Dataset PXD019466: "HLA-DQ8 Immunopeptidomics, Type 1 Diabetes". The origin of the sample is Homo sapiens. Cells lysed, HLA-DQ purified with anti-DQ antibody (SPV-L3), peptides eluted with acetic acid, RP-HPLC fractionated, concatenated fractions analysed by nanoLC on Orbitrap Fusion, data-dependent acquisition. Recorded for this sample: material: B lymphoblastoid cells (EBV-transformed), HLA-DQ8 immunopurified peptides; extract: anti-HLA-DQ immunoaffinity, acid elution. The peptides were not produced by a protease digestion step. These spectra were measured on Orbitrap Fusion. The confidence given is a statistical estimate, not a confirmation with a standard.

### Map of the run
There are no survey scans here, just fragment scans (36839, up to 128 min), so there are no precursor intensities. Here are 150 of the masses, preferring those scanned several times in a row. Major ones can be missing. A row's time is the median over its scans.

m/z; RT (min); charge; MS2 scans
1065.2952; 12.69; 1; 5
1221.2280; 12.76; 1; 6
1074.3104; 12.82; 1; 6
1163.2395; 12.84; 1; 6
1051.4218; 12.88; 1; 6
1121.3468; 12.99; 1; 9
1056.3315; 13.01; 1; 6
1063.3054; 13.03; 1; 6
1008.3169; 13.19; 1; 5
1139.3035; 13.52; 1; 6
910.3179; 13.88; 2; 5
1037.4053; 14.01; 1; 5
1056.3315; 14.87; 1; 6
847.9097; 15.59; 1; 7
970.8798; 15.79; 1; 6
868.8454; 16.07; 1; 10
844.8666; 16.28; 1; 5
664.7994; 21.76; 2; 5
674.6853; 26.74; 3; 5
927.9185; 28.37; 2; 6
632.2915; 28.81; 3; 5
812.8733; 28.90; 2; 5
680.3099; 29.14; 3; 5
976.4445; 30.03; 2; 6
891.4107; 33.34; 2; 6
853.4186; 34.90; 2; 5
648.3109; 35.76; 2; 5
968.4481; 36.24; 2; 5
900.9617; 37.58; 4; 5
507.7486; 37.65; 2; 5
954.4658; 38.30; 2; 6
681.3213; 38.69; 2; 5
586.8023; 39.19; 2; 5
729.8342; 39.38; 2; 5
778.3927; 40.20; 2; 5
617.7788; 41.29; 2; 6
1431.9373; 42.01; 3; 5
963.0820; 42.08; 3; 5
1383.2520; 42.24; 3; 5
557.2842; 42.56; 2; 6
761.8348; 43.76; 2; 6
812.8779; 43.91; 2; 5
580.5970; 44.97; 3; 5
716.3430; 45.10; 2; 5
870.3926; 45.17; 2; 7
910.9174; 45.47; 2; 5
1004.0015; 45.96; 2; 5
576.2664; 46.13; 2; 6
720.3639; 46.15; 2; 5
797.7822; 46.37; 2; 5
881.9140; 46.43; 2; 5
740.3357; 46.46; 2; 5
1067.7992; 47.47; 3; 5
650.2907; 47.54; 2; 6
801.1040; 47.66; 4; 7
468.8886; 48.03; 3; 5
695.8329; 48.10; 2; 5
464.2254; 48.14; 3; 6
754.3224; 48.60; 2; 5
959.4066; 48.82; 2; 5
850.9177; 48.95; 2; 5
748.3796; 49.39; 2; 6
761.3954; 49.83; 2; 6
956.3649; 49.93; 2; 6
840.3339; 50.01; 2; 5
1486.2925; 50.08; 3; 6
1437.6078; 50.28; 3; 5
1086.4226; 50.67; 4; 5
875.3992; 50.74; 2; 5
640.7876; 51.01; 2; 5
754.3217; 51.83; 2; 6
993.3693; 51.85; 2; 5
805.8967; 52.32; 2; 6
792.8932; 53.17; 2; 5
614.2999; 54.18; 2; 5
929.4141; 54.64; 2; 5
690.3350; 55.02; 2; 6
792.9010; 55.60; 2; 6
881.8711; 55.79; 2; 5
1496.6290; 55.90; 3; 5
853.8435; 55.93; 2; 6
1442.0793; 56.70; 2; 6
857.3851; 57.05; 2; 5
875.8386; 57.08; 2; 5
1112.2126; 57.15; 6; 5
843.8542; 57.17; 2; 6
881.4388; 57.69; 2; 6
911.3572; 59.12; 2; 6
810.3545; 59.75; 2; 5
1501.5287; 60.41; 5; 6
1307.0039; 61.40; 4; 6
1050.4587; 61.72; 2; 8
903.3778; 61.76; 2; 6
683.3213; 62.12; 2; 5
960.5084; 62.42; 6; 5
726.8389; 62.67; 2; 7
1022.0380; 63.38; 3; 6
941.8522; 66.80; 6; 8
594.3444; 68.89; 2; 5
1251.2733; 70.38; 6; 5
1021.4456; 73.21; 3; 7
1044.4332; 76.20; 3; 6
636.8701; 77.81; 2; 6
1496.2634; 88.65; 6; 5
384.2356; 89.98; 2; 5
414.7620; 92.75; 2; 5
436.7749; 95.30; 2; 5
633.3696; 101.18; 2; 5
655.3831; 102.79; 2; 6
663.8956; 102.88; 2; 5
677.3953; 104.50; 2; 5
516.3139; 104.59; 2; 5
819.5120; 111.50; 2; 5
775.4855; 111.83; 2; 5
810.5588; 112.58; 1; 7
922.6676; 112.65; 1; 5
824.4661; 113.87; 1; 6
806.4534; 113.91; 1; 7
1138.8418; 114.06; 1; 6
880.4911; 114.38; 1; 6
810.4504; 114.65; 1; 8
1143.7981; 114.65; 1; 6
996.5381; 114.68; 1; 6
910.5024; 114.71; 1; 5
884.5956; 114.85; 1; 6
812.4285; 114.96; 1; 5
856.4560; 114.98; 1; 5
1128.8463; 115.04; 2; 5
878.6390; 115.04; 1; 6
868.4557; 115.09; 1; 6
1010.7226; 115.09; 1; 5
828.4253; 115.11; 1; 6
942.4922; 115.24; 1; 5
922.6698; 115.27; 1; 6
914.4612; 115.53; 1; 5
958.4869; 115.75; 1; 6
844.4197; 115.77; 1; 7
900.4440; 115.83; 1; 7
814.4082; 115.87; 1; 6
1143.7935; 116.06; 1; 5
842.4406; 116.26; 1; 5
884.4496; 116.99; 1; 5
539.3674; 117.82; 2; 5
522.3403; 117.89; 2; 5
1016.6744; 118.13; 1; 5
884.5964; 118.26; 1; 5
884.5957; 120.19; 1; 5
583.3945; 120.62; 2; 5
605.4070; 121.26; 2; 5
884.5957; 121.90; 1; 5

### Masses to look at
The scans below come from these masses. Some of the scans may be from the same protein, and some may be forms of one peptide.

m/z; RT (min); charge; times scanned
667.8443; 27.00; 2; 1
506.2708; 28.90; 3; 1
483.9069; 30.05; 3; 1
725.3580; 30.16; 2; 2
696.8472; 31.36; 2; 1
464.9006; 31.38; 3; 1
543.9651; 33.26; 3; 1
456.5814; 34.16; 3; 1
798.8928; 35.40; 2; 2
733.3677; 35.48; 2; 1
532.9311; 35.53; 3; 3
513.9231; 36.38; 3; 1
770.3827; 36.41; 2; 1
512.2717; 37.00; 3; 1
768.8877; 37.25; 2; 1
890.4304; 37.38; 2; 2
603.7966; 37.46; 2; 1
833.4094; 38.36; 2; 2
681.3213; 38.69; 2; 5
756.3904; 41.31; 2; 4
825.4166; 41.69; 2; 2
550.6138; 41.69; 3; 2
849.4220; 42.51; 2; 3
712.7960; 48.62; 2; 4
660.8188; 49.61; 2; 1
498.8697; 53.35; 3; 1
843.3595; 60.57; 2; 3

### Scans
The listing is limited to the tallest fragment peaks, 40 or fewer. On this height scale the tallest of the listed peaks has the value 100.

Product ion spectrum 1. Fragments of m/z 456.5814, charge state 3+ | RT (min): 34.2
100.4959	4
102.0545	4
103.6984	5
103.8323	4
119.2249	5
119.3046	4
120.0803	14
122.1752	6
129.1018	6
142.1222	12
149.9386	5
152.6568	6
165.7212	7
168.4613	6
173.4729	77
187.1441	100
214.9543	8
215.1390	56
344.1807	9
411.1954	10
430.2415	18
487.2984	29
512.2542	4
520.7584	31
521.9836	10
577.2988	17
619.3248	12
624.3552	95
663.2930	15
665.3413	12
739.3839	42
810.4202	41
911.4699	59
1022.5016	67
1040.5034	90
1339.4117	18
Labelled peaks: 487.2984 y4, 624.3552 y5, 739.3839 y6, 810.4202 y7, 911.4699 y8, 1040.5034 y9, 520.7584 y9++, 577.2988 y10++, 215.1390 b2, 1022.5016 y9-H2O, 187.1441 a2, 344.1807 int. TIE, 102.0545 imm(E)
Proposed peptide: ITIETADHARLQ
Reliability: firm

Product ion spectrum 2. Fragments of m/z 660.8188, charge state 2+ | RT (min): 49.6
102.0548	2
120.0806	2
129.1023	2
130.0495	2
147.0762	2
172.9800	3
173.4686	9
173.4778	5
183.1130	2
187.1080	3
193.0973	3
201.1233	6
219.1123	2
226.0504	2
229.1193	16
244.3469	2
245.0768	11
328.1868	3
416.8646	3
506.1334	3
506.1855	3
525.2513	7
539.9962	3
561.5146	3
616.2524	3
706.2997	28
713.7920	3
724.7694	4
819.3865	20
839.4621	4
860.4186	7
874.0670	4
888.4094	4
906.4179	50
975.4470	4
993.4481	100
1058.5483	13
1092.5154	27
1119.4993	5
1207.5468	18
Labelled peaks: 706.2997 y6, 819.3865 y7, 906.4179 y8, 993.4481 y9, 1092.5154 y10, 1207.5468 y11, 229.1193 b2, 328.1868 b3, 1058.5483 b10, 245.0768 y2-H2O, 888.4094 y8-H2O, 975.4470 y9-H2O, 201.1233 a2, 187.1080 int. VS, 102.0548 imm(E)
Proposed peptide: LDVSSLSRAEED
Reliability: firm

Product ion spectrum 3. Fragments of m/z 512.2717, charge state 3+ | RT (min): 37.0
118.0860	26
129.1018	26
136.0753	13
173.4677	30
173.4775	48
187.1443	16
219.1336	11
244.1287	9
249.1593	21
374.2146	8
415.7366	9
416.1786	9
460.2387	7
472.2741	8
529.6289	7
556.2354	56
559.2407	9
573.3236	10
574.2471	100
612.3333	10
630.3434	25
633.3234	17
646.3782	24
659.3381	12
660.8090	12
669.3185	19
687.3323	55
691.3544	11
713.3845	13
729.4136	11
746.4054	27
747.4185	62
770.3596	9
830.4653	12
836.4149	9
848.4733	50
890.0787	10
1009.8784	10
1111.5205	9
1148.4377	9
Labelled peaks: 118.0860 y1, 219.1336 y2, 646.3782 y6, 747.4185 y7, 374.2146 y7++, 848.4733 y8, 244.1287 b2, 416.1786 b4, 574.2471 b6, 687.3323 b7, 729.4136 y7-H2O, 830.4653 y8-H2O, 415.7366 y8-H2O++, 472.2741 y9-H2O++, 556.2354 b6-H2O, 669.3185 b7-H2O, 770.3596 b8-H2O, 659.3381 a7, 460.2387 int. TTKE
Proposed peptide: KDGDGTITTKELGTV
Reliability: firm

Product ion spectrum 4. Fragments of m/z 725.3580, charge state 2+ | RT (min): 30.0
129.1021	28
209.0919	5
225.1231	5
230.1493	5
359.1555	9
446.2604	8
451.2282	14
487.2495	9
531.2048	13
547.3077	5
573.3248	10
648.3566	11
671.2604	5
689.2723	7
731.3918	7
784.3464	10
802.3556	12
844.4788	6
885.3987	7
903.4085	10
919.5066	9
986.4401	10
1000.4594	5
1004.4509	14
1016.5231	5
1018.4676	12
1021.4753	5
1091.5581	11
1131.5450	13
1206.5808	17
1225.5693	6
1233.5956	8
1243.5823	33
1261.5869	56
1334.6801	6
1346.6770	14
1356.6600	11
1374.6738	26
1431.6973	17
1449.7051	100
Labelled peaks: 446.2604 y4, 547.3077 y5, 648.3566 y6, 919.5066 y9, 1091.5581 y11, 1206.5808 y12, 1334.6801 y13, 359.1555 b3, 531.2048 b5, 689.2723 b7, 802.3556 b8, 903.4085 b9, 1004.4509 b10, 1261.5869 b12, 1374.6738 b13, 844.4788 y8-H2O, 1016.5231 y10-H2O, 671.2604 b7-H2O, 784.3464 b8-H2O, 885.3987 b9-H2O, 986.4401 b10-H2O, 1243.5823 b12-H2O, 1356.6600 b13-H2O, 1233.5956 a12, 1346.6770 a13, 1449.7051 p, 230.1493 int. TK
Proposed peptide: DKDGDGTITTKELG
Reliability: firm

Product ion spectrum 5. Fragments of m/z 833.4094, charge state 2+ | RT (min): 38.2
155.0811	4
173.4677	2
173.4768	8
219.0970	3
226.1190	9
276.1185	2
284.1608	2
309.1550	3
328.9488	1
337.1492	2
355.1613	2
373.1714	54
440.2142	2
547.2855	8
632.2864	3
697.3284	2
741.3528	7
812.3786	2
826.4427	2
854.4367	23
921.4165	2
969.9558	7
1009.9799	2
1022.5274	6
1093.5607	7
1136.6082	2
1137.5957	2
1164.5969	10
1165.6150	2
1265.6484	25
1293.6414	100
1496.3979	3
Labelled peaks: 219.0970 y2, 276.1185 y3, 373.1714 y4, 812.3786 y9, 155.0811 b2, 226.1190 b3, 741.3528 b7, 854.4367 b8, 1022.5274 b10, 1093.5607 b11, 547.2855 b11++, 1164.5969 b12, 1293.6414 b13, 355.1613 y4-H2O, 826.4427 a8, 1136.6082 a12, 1265.6484 a13, 440.2142 int. PAAAE
Proposed peptide: GPARETELPAAAEPGAE
Reliability: firm

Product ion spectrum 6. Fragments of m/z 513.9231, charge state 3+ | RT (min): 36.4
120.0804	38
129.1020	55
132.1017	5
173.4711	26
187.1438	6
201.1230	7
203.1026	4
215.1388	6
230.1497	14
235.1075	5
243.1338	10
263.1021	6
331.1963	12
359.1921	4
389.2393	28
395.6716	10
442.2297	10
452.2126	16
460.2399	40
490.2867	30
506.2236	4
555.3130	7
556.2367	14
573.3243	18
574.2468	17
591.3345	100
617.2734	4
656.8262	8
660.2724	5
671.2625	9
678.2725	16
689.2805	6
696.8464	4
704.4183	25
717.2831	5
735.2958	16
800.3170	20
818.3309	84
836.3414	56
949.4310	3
Labelled peaks: 132.1017 y1, 389.2393 y3, 490.2867 y4, 591.3345 y5, 704.4183 y6, 696.8464 y13++, 263.1021 b2, 506.2236 b4, 678.2725 b6, 735.2958 b7, 836.3414 b8, 949.4310 b9, 243.1338 y2-H2O, 573.3243 y5-H2O, 717.2831 b7-H2O, 818.3309 b8-H2O, 235.1075 a2, 187.1438 int. TI-CO, 203.1026 int. TT, 215.1388 int. TI, 230.1497 int. TK, 331.1963 int. TTK, 359.1921 int. TKE, 460.2399 int. TTKE, 120.0804 imm(F)
Proposed peptide: FDKDGDGTITTKEL
Reliability: firm

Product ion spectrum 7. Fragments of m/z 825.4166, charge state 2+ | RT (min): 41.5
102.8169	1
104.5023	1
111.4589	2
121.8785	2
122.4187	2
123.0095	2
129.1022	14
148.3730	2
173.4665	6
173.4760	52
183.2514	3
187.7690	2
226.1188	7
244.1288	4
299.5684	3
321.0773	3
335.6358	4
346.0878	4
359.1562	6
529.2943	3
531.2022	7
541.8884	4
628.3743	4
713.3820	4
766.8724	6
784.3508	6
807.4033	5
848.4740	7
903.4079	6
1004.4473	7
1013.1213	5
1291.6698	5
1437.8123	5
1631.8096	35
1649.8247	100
Compared with scan 3, the neutral mass is about 115.03 Da heavier. Shared peaks include scan 3's y8. Shifted by that mass: that scan's b2 to 359.1562 (b3 here), b4 to 531.2022 (b5 here).
Labelled peaks: 848.4740 y8, 1291.6698 y13, 244.1288 b2, 359.1562 b3, 531.2022 b5, 903.4079 b9, 1004.4473 b10, 766.8724 b15++, 628.3743 y6-H2O, 226.1188 b2-H2O, 784.3508 b8-H2O, 1649.8247 p
Proposed peptide: DKDGDGTITTKELGTV
Reliability: good

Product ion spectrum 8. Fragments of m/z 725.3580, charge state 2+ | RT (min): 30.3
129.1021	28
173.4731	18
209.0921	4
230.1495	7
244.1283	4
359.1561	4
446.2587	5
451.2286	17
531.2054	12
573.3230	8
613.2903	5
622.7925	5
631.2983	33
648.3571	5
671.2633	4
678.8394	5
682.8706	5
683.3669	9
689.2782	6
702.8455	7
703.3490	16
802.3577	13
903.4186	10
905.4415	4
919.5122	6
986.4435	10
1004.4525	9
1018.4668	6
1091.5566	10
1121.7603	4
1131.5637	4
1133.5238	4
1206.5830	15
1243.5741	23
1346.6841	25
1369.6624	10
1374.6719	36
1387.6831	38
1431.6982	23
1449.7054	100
The same precursor as scan 4 and at about the same time. Shared peaks include that scan's b8, b10, b13, y4, y6, y9, y11 and y12.
Labelled peaks: 446.2587 y4, 648.3571 y6, 919.5122 y9, 1091.5566 y11, 1206.5830 y12, 244.1283 b2, 359.1561 b3, 531.2054 b5, 689.2782 b7, 802.3577 b8, 1004.4525 b10, 631.2983 b12++, 1374.6719 b13, 671.2633 b7-H2O, 986.4435 b10-H2O, 1243.5741 b12-H2O, 622.7925 b12-NH3++, 678.8394 b13-H2O++, 1346.6841 a13, 1449.7054 p
Proposed peptide: DKDGDGTITTKELG
Reliability: firm

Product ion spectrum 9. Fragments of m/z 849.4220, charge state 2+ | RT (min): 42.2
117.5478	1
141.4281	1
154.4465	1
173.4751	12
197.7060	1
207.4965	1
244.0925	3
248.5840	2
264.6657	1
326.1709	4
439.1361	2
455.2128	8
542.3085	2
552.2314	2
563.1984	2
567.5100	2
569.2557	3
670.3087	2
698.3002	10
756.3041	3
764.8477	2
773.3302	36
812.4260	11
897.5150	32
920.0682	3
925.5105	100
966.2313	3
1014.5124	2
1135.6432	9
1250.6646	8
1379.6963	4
Labelled peaks: 563.1984 y5, 773.3302 y7, 812.4260 b7, 925.5105 b8, 1135.6432 b10, 1250.6646 b11, 1379.6963 b12, 756.3041 y7-NH3, 897.5150 a8, 244.0925 int. EN, 326.1709 int. PLD, 455.2128 int. PLDE, 569.2557 int. PLDEN, 698.3002 int. PLDENE
Proposed peptide: VVEERQAIPLDENEG
Reliability: good

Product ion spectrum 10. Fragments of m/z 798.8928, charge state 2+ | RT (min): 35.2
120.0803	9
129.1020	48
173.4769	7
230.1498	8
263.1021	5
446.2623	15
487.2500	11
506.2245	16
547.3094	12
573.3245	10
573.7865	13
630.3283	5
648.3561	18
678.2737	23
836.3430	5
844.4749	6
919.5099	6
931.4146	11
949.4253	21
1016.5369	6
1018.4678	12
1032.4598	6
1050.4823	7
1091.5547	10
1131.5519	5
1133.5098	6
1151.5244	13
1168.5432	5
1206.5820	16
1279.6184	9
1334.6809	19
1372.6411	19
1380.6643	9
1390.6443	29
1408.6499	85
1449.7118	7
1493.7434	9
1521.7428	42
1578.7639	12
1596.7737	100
Compared with scan 6, the neutral mass is about 57.02 Da heavier. Shared peaks include scan 6's b2, b4, b6, b8 and b9. Moved by the same mass: scan 6's y3 to 446.2623 (y4 here), y4 to 547.3094 (y5 here), y5 to 648.3561 (y6 here).
Labelled peaks: 446.2623 y4, 547.3094 y5, 648.3561 y6, 919.5099 y9, 1091.5547 y11, 1206.5820 y12, 1334.6809 y13, 1449.7118 y14, 263.1021 b2, 506.2245 b4, 678.2737 b6, 836.3430 b8, 949.4253 b9, 1050.4823 b10, 1151.5244 b11, 1279.6184 b12, 1408.6499 b13, 1521.7428 b14, 844.4749 y8-H2O, 931.4146 b9-H2O, 1032.4598 b10-H2O, 1133.5098 b11-H2O, 1390.6443 b13-H2O, 1380.6643 a13, 1493.7434 a14, 1596.7737 p, 230.1498 int. TK, 120.0803 imm(F)
Proposed peptide: FDKDGDGTITTKELG
Reliability: firm

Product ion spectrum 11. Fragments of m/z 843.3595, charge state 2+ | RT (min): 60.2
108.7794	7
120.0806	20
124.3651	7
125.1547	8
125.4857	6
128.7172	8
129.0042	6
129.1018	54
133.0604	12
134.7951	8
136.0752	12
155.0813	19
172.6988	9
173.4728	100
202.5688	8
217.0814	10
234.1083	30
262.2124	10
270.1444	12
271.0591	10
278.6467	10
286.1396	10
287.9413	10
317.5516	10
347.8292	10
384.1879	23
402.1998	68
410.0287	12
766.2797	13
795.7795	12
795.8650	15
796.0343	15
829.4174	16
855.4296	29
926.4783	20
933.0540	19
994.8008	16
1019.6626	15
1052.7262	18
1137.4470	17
Labelled peaks: 133.0604 y1, 234.1083 y2, 402.1998 y4, 155.0813 b2, 1137.4470 b10, 217.0814 y2-NH3, 384.1879 y4-H2O, 270.1444 int. PAT, 120.0806 imm(F), 136.0752 imm(Y)
Proposed peptide: GPPSYYDNQDFPATN
Reliability: good

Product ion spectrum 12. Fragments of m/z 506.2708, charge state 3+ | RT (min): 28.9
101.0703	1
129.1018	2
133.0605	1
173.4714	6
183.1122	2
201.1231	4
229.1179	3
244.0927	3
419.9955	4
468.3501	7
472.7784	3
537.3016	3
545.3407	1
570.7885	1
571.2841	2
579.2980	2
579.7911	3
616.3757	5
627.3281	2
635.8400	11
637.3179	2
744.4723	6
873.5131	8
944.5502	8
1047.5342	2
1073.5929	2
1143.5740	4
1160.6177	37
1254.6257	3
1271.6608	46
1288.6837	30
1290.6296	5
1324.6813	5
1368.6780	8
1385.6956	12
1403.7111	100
Labelled peaks: 545.3407 y4, 616.3757 y5, 744.4723 y6, 873.5131 y7, 944.5502 y8, 472.7784 y8++, 1073.5929 y9, 537.3016 y9++, 1160.6177 y10, 1288.6837 y11, 1403.7111 y12, 229.1179 b2, 1385.6956 b12, 1271.6608 y11-NH3, 635.8400 y11-H2O++, 1368.6780 b12-NH3, 201.1231 a2, 244.0927 int. DQ, 101.0703 imm(Q)
Proposed peptide: LDQSEAEKARKEL
Reliability: firm

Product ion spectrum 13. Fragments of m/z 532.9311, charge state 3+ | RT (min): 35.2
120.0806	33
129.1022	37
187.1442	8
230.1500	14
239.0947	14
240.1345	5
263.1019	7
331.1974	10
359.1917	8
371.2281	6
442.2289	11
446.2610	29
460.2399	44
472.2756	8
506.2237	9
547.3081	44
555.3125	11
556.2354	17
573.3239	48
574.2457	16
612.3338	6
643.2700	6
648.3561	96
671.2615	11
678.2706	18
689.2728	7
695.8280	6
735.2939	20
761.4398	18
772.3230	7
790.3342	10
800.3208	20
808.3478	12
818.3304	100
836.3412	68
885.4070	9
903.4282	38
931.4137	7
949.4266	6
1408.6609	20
The same neutral mass as scan 10, in a different charge state and at about the same time. The peaks in common include that scan's b4, b6, b8, b9, b13, y4, y5 and y6.
Labelled peaks: 446.2610 y4, 547.3081 y5, 648.3561 y6, 761.4398 y7, 263.1019 b2, 506.2237 b4, 678.2706 b6, 735.2939 b7, 836.3412 b8, 949.4266 b9, 1408.6609 b13, 818.3304 b8-H2O, 931.4137 b9-H2O, 695.8280 b13-H2O++, 808.3478 a8, 230.1500 int. TK, 331.1974 int. TTK, 359.1917 int. TKE, 371.2281 int. KEL, 460.2399 int. TTKE, 472.2756 int. TKEL, 120.0806 imm(F)
Proposed peptide: FDKDGDGTITTKELG
Reliability: firm

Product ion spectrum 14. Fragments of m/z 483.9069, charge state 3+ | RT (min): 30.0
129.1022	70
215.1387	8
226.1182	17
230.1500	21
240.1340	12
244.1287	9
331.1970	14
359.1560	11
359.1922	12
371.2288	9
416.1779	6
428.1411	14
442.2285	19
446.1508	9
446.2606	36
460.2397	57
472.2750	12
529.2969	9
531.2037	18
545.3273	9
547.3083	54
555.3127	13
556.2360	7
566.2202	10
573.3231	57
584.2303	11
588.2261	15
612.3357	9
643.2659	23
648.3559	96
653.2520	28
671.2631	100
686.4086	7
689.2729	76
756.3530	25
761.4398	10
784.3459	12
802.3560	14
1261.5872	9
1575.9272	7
Same neutral mass as scan 4, in a different charge state and at about the same time. The peaks in common include that scan's b3, b5, b7, b8, b12, y4, y5 and y6.
Labelled peaks: 446.2606 y4, 547.3083 y5, 648.3559 y6, 761.4398 y7, 244.1287 b2, 359.1560 b3, 416.1779 b4, 531.2037 b5, 588.2261 b6, 689.2729 b7, 802.3560 b8, 1261.5872 b12, 529.2969 y5-H2O, 226.1182 b2-H2O, 671.2631 b7-H2O, 784.3459 b8-H2O, 215.1387 int. TI, 230.1500 int. TK, 331.1970 int. TTK, 359.1922 int. TKE, 371.2288 int. KEL, 460.2397 int. TTKE, 472.2750 int. TKEL
Proposed peptide: DKDGDGTITTKELG
Reliability: firm

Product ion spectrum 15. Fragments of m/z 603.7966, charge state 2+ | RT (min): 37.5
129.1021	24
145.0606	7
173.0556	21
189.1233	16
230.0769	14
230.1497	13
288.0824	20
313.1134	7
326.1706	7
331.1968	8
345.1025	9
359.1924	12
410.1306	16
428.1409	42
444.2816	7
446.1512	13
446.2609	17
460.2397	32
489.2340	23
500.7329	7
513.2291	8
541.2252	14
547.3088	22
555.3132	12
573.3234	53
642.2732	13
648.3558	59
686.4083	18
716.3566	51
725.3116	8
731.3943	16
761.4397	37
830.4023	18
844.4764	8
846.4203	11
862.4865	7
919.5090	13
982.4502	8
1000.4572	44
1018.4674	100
Relative to scan 14, this peptide measures about 243.12 Da lighter. Shared peaks include scan 14's y4, y5, y6 and y7. Moved by the same mass: scan 14's b4 to 173.0556 (b2 here), b5 to 288.0824 (b3 here), b6 to 345.1025 (b4 here), b7 to 446.1512 (b5 here), b12 to 1018.4674 (b10 here).
Labelled peaks: 189.1233 y2, 446.2609 y4, 547.3088 y5, 648.3558 y6, 761.4397 y7, 862.4865 y8, 919.5090 y9, 173.0556 b2, 288.0824 b3, 345.1025 b4, 446.1512 b5, 1018.4674 b10, 844.4764 y8-H2O, 428.1409 b5-H2O, 541.2252 b6-H2O, 642.2732 b7-H2O, 1000.4572 b10-H2O, 500.7329 b10-H2O++, 145.0606 a2, 230.0769 int. GDG, 230.1497 int. TK, 331.1968 int. TTK, 359.1924 int. TKE, 444.2816 int. ITTK, 460.2397 int. TTKE
Proposed peptide: DGDGTITTKELG
Reliability: firm

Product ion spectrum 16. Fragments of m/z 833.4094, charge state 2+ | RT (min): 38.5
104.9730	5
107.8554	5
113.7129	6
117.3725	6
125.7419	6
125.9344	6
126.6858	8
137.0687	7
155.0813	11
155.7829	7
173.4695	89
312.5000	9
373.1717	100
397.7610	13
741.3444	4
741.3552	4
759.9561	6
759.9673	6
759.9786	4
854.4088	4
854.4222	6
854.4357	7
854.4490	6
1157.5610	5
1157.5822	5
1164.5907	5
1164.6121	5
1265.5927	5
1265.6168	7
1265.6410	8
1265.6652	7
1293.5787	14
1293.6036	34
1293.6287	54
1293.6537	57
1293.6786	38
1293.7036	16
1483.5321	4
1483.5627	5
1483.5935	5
Same precursor as scan 5 and at about the same time. The peaks in common include scan 5's b2, b7, b8, b12, b13 and y4.
Labelled peaks: 373.1717 y4, 155.0813 b2, 741.3552 b7, 854.4357 b8, 1164.5907 b12, 1293.6537 b13, 137.0687 b2-H2O, 1265.6410 a13
Proposed peptide: GPARETELPAAAEPGAE
Reliability: good

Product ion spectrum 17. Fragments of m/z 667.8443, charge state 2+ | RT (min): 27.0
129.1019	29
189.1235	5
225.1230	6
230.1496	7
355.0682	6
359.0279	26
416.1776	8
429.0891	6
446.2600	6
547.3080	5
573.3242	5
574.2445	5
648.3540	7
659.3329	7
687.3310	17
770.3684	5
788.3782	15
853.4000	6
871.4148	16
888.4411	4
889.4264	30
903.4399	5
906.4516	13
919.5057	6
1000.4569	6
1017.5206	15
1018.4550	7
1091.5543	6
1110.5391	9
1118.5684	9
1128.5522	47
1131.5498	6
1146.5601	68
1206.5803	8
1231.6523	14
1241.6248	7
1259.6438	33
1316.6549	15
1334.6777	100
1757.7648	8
Against scan 14, this peptide measures about 115.02 Da lighter. Recurring here: scan 14's y4, y5 and y6. Moved by the same mass: that scan's b5 to 416.1776 (b4 here), b7 to 574.2445 (b6 here), b8 to 687.3310 (b7 here), b12 to 1146.5601 (b11 here).
Labelled peaks: 189.1235 y2, 446.2600 y4, 547.3080 y5, 648.3540 y6, 919.5057 y9, 1091.5543 y11, 1206.5803 y12, 416.1776 b4, 574.2445 b6, 687.3310 b7, 788.3782 b8, 889.4264 b9, 1017.5206 b10, 1146.5601 b11, 1259.6438 b12, 770.3684 b8-H2O, 871.4148 b9-H2O, 1128.5522 b11-H2O, 1241.6248 b12-H2O, 1118.5684 a11, 1231.6523 a12, 659.3329 p-NH3++, 1334.6777 p, 230.1496 int. TK
Proposed peptide: KDGDGTITTKELG
Reliability: firm

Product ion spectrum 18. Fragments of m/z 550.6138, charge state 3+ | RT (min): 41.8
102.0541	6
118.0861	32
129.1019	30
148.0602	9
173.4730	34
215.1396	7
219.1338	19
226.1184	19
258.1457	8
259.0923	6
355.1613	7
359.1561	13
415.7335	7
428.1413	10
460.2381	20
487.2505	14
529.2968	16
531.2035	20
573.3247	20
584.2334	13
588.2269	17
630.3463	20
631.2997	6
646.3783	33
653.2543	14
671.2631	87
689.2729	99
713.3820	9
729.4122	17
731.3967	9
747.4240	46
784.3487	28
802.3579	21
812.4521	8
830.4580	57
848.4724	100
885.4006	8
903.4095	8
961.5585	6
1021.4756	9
The same neutral mass as scan 7, at another charge and at about the same time. Recurring here: scan 7's b3, b5, b9 and y8.
Labelled peaks: 118.0861 y1, 219.1338 y2, 646.3783 y6, 747.4240 y7, 848.4724 y8, 961.5585 y9, 359.1561 b3, 531.2035 b5, 588.2269 b6, 689.2729 b7, 802.3579 b8, 903.4095 b9, 631.2997 b12++, 258.1457 y3-H2O, 729.4122 y7-H2O, 830.4580 y8-H2O, 415.7335 y8-H2O++, 226.1184 b2-H2O, 671.2631 b7-H2O, 784.3487 b8-H2O, 885.4006 b9-H2O, 215.1396 int. TI, 460.2381 int. TTKE, 102.0541 imm(E)
Proposed peptide: DKDGDGTITTKELGTV
Reliability: firm

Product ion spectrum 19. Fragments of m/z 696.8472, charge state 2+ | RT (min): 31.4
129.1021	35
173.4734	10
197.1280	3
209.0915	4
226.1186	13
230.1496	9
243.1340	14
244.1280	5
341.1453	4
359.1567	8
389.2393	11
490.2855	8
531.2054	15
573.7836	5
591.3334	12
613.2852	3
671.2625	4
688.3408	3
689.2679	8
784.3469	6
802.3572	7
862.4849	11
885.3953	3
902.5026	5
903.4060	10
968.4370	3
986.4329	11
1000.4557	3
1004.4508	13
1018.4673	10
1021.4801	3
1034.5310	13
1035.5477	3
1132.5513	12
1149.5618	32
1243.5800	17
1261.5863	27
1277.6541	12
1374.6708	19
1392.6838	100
Relative to scan 14, the neutral mass is about 57.02 Da lighter. Shared peaks include scan 14's b2, b3, b5, b7, b8 and b12. Shifted by that mass: that scan's y4 to 389.2393 (y3 here), y5 to 490.2855 (y4 here), y6 to 591.3334 (y5 here).
Labelled peaks: 389.2393 y3, 490.2855 y4, 591.3334 y5, 862.4849 y8, 1034.5310 y10, 1149.5618 y11, 1277.6541 y12, 244.1280 b2, 359.1567 b3, 531.2054 b5, 689.2679 b7, 802.3572 b8, 903.4060 b9, 1004.4508 b10, 1132.5513 b11, 1261.5863 b12, 243.1340 y2-H2O, 226.1186 b2-H2O, 341.1453 b3-H2O, 671.2625 b7-H2O, 784.3469 b8-H2O, 885.3953 b9-H2O, 986.4329 b10-H2O, 1243.5800 b12-H2O, 1392.6838 p, 230.1496 int. TK
Proposed peptide: DKDGDGTITTKEL
Reliability: firm

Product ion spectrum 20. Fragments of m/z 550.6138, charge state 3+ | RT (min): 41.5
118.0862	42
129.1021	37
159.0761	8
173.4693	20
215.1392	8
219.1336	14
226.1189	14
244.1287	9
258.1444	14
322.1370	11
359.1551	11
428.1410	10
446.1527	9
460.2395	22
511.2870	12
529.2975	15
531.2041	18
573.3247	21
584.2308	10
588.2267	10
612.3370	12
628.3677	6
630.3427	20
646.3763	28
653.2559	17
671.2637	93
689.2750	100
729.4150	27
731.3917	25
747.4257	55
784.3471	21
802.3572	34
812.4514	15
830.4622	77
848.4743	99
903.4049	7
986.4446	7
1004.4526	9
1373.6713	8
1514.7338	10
Same precursor as scan 18 and at about the same time. The peaks in common include scan 18's b7, b8, b9, y1, y2, y6, y7 and y8.
Labelled peaks: 118.0862 y1, 219.1336 y2, 646.3763 y6, 747.4257 y7, 848.4743 y8, 244.1287 b2, 359.1551 b3, 531.2041 b5, 588.2267 b6, 689.2750 b7, 802.3572 b8, 903.4049 b9, 1004.4526 b10, 258.1444 y3-H2O, 628.3677 y6-H2O, 729.4150 y7-H2O, 830.4622 y8-H2O, 226.1189 b2-H2O, 671.2637 b7-H2O, 784.3471 b8-H2O, 986.4446 b10-H2O, 1514.7338 b15-H2O, 159.0761 int. GT, 215.1392 int. TI, 460.2395 int. TTKE
Proposed peptide: DKDGDGTITTKELGTV
Reliability: firm

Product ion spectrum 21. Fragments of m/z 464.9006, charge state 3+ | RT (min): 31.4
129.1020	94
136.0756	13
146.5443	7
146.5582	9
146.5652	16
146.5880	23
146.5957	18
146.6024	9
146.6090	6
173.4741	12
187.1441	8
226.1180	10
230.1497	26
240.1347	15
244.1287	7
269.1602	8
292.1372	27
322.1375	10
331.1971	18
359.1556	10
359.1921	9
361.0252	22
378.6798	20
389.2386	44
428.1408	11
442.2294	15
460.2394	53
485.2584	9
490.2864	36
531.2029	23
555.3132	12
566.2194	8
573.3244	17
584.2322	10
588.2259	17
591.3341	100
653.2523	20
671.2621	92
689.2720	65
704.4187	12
Same neutral mass as scan 19, in a different charge state and at about the same time. Shared peaks include that scan's b2, b3, b5, b7, y3, y4 and y5.
Labelled peaks: 389.2386 y3, 490.2864 y4, 591.3341 y5, 704.4187 y6, 244.1287 b2, 359.1556 b3, 531.2029 b5, 588.2259 b6, 689.2720 b7, 573.3244 y5-H2O, 226.1180 b2-H2O, 671.2621 b7-H2O, 230.1497 int. TK, 331.1971 int. TTK, 359.1921 int. TKE, 460.2394 int. TTKE
Proposed peptide: DKDGDGTITTKEL
Reliability: firm

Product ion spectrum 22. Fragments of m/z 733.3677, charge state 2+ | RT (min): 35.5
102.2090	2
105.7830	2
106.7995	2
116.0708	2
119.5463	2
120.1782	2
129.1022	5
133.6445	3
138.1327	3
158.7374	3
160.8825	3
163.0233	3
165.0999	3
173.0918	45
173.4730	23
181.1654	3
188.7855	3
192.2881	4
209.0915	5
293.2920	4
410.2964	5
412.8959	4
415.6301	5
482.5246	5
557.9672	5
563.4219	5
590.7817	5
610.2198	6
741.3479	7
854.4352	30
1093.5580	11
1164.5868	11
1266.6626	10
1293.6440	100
Against scan 5, this peptide measures about 200.08 Da lighter. The peaks in common include that scan's b7, b8, b11, b12 and b13. Moved by the same mass: that scan's y4 to 173.0918 (y2 here).
Labelled peaks: 173.0918 y2, 741.3479 b7, 854.4352 b8, 1093.5580 b11, 1164.5868 b12, 1293.6440 b13
Proposed peptide: GPARETELPAAAEPG
Reliability: good

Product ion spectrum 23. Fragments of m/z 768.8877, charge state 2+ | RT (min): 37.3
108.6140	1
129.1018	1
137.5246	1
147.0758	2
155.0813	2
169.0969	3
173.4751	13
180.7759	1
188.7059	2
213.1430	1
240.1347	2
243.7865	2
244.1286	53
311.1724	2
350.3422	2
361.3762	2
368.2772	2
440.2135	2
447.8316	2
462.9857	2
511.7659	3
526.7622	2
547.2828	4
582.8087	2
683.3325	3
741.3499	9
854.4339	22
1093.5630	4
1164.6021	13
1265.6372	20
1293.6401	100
Compared with scan 22, this peptide measures about 71.04 Da heavier. Recurring here: scan 22's b7, b8, b11, b12 and b13. Moved by the same mass: that scan's y2 to 244.1286 (y3 here).
Labelled peaks: 147.0758 y2, 244.1286 y3, 683.3325 y8, 155.0813 b2, 741.3499 b7, 854.4339 b8, 511.7659 b10++, 1093.5630 b11, 547.2828 b11++, 1164.6021 b12, 582.8087 b12++, 1293.6401 b13, 1265.6372 a13, 169.0969 int. PA, 240.1347 int. PAA, 311.1724 int. PAAA, 440.2135 int. PAAAE
Proposed peptide: GPARETELPAAAEPGA
Reliability: firm

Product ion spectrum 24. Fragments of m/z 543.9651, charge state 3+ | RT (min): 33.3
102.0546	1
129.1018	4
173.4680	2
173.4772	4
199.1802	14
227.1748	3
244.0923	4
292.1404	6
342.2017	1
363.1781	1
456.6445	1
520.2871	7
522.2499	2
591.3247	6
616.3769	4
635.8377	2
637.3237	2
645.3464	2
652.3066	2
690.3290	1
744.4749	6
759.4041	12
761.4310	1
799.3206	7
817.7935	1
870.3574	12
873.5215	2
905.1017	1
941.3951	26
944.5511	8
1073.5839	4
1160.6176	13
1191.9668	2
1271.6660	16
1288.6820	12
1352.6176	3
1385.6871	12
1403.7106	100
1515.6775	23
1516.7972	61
Compared with scan 12, this peptide measures about 113.08 Da heavier. Recurring here: that scan's y5, y6, y7, y8, y9, y10, y11 and y12. Moved by the same mass: that scan's b2 to 342.2017 (b3 here).
Labelled peaks: 616.3769 y5, 744.4749 y6, 873.5215 y7, 944.5511 y8, 1073.5839 y9, 1160.6176 y10, 1288.6820 y11, 1403.7106 y12, 1516.7972 y13, 227.1748 b2, 342.2017 b3, 1271.6660 y11-NH3, 635.8377 y11-H2O++, 1385.6871 y12-H2O, 199.1802 a2, 244.0923 int. DQ, 102.0546 imm(E)
Proposed peptide: ILDQSEAEKARKEL
Reliability: firm
Looks chimeric with: RPDDEEGAAVAPGHPL (3+, m/z 544.27): 520.2871 y5, 591.3247 y6, 761.4310 y8, 799.3206 b7, 870.3574 b8, 941.3951 b9

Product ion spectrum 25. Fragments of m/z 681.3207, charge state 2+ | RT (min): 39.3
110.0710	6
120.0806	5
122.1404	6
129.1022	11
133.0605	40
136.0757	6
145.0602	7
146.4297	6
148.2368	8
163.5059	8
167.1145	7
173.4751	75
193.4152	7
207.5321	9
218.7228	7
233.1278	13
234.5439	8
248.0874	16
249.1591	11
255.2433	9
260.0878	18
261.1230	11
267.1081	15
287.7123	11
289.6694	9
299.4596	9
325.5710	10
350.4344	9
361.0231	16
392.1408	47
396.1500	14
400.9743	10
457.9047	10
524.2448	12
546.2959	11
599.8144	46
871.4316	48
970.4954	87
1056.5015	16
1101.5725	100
Labelled peaks: 133.0605 y1, 248.0874 y2, 392.1408 y4, 267.1081 b2, 396.1500 b3, 524.2448 b4, 871.4316 b7, 970.4954 b8, 260.0878 int. SGD, 110.0710 imm(H), 120.0806 imm(F)
Proposed peptide: [+42.0106]-SHEKSFLVSGDN
Reliability: firm

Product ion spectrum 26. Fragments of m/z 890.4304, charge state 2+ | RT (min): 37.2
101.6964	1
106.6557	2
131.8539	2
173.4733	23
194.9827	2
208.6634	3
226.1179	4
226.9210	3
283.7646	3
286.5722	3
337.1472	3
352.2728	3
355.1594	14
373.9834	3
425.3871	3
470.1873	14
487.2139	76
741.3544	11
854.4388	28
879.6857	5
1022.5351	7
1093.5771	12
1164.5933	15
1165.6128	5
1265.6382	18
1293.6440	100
Compared with scan 5, the neutral mass is about 114.04 Da heavier. Shared peaks include scan 5's b3, b7, b8, b10, b11, b12 and b13. Shifted by that mass: that scan's y4 to 487.2139 (y5 here).
Labelled peaks: 487.2139 y5, 226.1179 b3, 741.3544 b7, 854.4388 b8, 1022.5351 b10, 1093.5771 b11, 1164.5933 b12, 1293.6440 b13, 470.1873 y5-NH3, 355.1594 int. AEPG
Proposed peptide: GPARETELPAAAEPGAEN
Reliability: good

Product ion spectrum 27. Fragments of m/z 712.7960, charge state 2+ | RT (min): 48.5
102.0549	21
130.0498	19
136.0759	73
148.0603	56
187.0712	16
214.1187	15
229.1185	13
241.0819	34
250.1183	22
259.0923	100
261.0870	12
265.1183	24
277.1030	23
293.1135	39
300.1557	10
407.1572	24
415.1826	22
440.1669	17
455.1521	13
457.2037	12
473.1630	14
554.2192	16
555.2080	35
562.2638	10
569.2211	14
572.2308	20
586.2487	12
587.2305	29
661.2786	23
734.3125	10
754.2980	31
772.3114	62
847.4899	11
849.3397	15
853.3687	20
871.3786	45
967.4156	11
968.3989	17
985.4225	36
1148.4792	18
Labelled peaks: 148.0603 y1, 277.1030 y2, 440.1669 y3, 187.0712 b2, 300.1557 b3, 415.1826 b4, 587.2305 b6, 772.3114 b8, 871.3786 b9, 985.4225 b10, 1148.4792 b11, 130.0498 y1-H2O, 259.0923 y2-H2O, 569.2211 b6-H2O, 754.2980 b8-H2O, 853.3687 b9-H2O, 967.4156 b10-H2O, 968.3989 b10-NH3, 214.1187 int. VN, 229.1185 int. DI, 265.1183 int. YE-CO, 293.1135 int. YE, 407.1572 int. NYE, 102.0549 imm(E), 136.0759 imm(Y)
Proposed peptide: ADIDGDGQVNYEE
Reliability: firm

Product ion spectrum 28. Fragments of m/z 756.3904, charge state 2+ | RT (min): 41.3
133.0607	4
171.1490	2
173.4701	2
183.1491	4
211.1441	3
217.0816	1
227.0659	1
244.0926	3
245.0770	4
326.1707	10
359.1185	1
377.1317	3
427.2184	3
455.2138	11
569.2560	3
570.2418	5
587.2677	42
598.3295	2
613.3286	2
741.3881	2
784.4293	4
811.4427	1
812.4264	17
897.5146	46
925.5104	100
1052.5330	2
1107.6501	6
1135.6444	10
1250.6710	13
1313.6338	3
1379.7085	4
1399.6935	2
Relative to scan 9, this peptide measures about 186.06 Da lighter. The peaks in common include that scan's b7, b8, b10, b11 and b12. Moved by the same mass: scan 9's y5 to 377.1317 (y3 here), y7 to 587.2677 (y5 here).
Labelled peaks: 133.0607 y1, 377.1317 y3, 587.2677 y5, 1313.6338 y11, 613.3286 b5, 741.3881 b6, 812.4264 b7, 925.5104 b8, 1135.6444 b10, 1250.6710 b11, 1379.7085 b12, 244.0926 y2-H2O, 245.0770 y2-NH3, 359.1185 y3-H2O, 569.2560 y5-H2O, 570.2418 y5-NH3, 171.1490 a2, 784.4293 a7, 897.5146 a8, 1107.6501 a10, 183.1491 int. IP-CO, 211.1441 int. IP, 326.1707 int. PLD, 455.2138 int. PLDE
Proposed peptide: VVEERQAIPLDEN
Reliability: firm

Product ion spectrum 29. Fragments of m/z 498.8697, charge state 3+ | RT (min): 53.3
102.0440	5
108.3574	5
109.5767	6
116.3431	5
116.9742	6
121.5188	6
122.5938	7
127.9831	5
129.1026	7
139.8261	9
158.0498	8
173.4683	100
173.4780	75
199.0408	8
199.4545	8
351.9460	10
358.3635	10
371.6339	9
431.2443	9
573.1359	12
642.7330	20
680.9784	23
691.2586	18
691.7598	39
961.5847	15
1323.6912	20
Labelled peaks: -
Proposed peptide: unknown

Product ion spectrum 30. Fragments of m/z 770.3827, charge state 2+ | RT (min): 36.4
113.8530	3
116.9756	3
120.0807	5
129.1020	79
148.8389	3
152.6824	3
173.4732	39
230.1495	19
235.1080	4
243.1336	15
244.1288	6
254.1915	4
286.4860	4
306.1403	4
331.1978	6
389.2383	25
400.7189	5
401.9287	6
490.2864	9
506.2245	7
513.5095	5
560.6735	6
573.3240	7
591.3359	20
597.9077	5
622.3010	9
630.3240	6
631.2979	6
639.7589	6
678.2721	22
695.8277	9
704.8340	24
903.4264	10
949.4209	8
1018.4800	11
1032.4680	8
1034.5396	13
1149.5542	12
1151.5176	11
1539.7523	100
The same neutral mass as scan 6, in a different charge state and at about the same time. Shared peaks include scan 6's b4, b6, b9, y3, y4 and y5.
Labelled peaks: 389.2383 y3, 490.2864 y4, 591.3359 y5, 1034.5396 y10, 1149.5542 y11, 506.2245 b4, 678.2721 b6, 949.4209 b9, 1151.5176 b11, 704.8340 b13++, 243.1336 y2-H2O, 573.3240 y5-H2O, 630.3240 y12-H2O++, 1032.4680 b10-H2O, 631.2979 b12-H2O++, 695.8277 b13-H2O++, 235.1080 a2, 1539.7523 p, 331.1978 int. TTK, 120.0807 imm(F)
Proposed peptide: FDKDGDGTITTKEL
Reliability: firm

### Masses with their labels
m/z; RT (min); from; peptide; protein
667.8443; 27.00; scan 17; KDGDGTITTKELG; CALM1
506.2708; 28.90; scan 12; LDQSEAEKARKEL; MVP
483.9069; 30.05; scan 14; DKDGDGTITTKELG; CALM1
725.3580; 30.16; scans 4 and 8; DKDGDGTITTKELG; CALM1
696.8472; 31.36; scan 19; DKDGDGTITTKEL; CALM1
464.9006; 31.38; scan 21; DKDGDGTITTKEL; CALM1
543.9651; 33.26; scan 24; ILDQSEAEKARKEL; MVP
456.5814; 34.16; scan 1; ITIETADHARLQ; MVP
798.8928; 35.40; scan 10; FDKDGDGTITTKELG; CALM1
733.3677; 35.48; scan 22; GPARETELPAAAEPG; PTPRS
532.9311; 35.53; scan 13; FDKDGDGTITTKELG; CALM1
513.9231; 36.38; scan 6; FDKDGDGTITTKEL; CALM1
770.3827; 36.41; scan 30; FDKDGDGTITTKEL; CALM1
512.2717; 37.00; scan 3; KDGDGTITTKELGTV; CALM1
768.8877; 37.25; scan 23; GPARETELPAAAEPGA; PTPRS
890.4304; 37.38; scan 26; GPARETELPAAAEPGAEN; PTPRS
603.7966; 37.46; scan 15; DGDGTITTKELG; CALM1
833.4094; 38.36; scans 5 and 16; GPARETELPAAAEPGAE; PTPRS
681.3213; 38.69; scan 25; [+42.0106]-SHEKSFLVSGDN; GRINA
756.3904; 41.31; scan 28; VVEERQAIPLDEN; MVP
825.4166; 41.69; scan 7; DKDGDGTITTKELGTV; CALM1
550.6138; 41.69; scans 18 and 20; DKDGDGTITTKELGTV; CALM1
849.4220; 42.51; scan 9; VVEERQAIPLDENEG; MVP
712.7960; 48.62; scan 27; ADIDGDGQVNYEE; CALM1
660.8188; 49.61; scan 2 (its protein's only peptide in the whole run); LDVSSLSRAEED; ITGA4 (rests on one peptide)
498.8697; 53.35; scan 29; unknown; -
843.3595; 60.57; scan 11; GPPSYYDNQDFPATN; GRINA

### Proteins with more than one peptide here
- Scans 1, 9, 12, 24 and 28: 5 peptides of Major vault protein (MVP, Q14764). These scans cover residues 373-387, 527-538 and 693-706 of its 893 residues.
- Scans 3, 4, 6, 7, 8, 10, 13, 14, 15, 17, 18, 19, 20, 21, 27 and 30: 9 peptides of Calmodulin-1 (CALM1, P0DP23). These scans cover residues 20-36 and 129-141 of its 149 residues.
- Scans 5, 16, 22, 23 and 26: 4 peptides of Receptor-type tyrosine-protein phosphatase S (PTPRS, Q13332). These scans cover residues 976-993 of its 1948 residues.
- Scans 11 and 25: 2 peptides of Protein lifeguard 1 (GRINA, Q7Z429). These scans cover residues 2-13 and 137-151 of its 371 residues.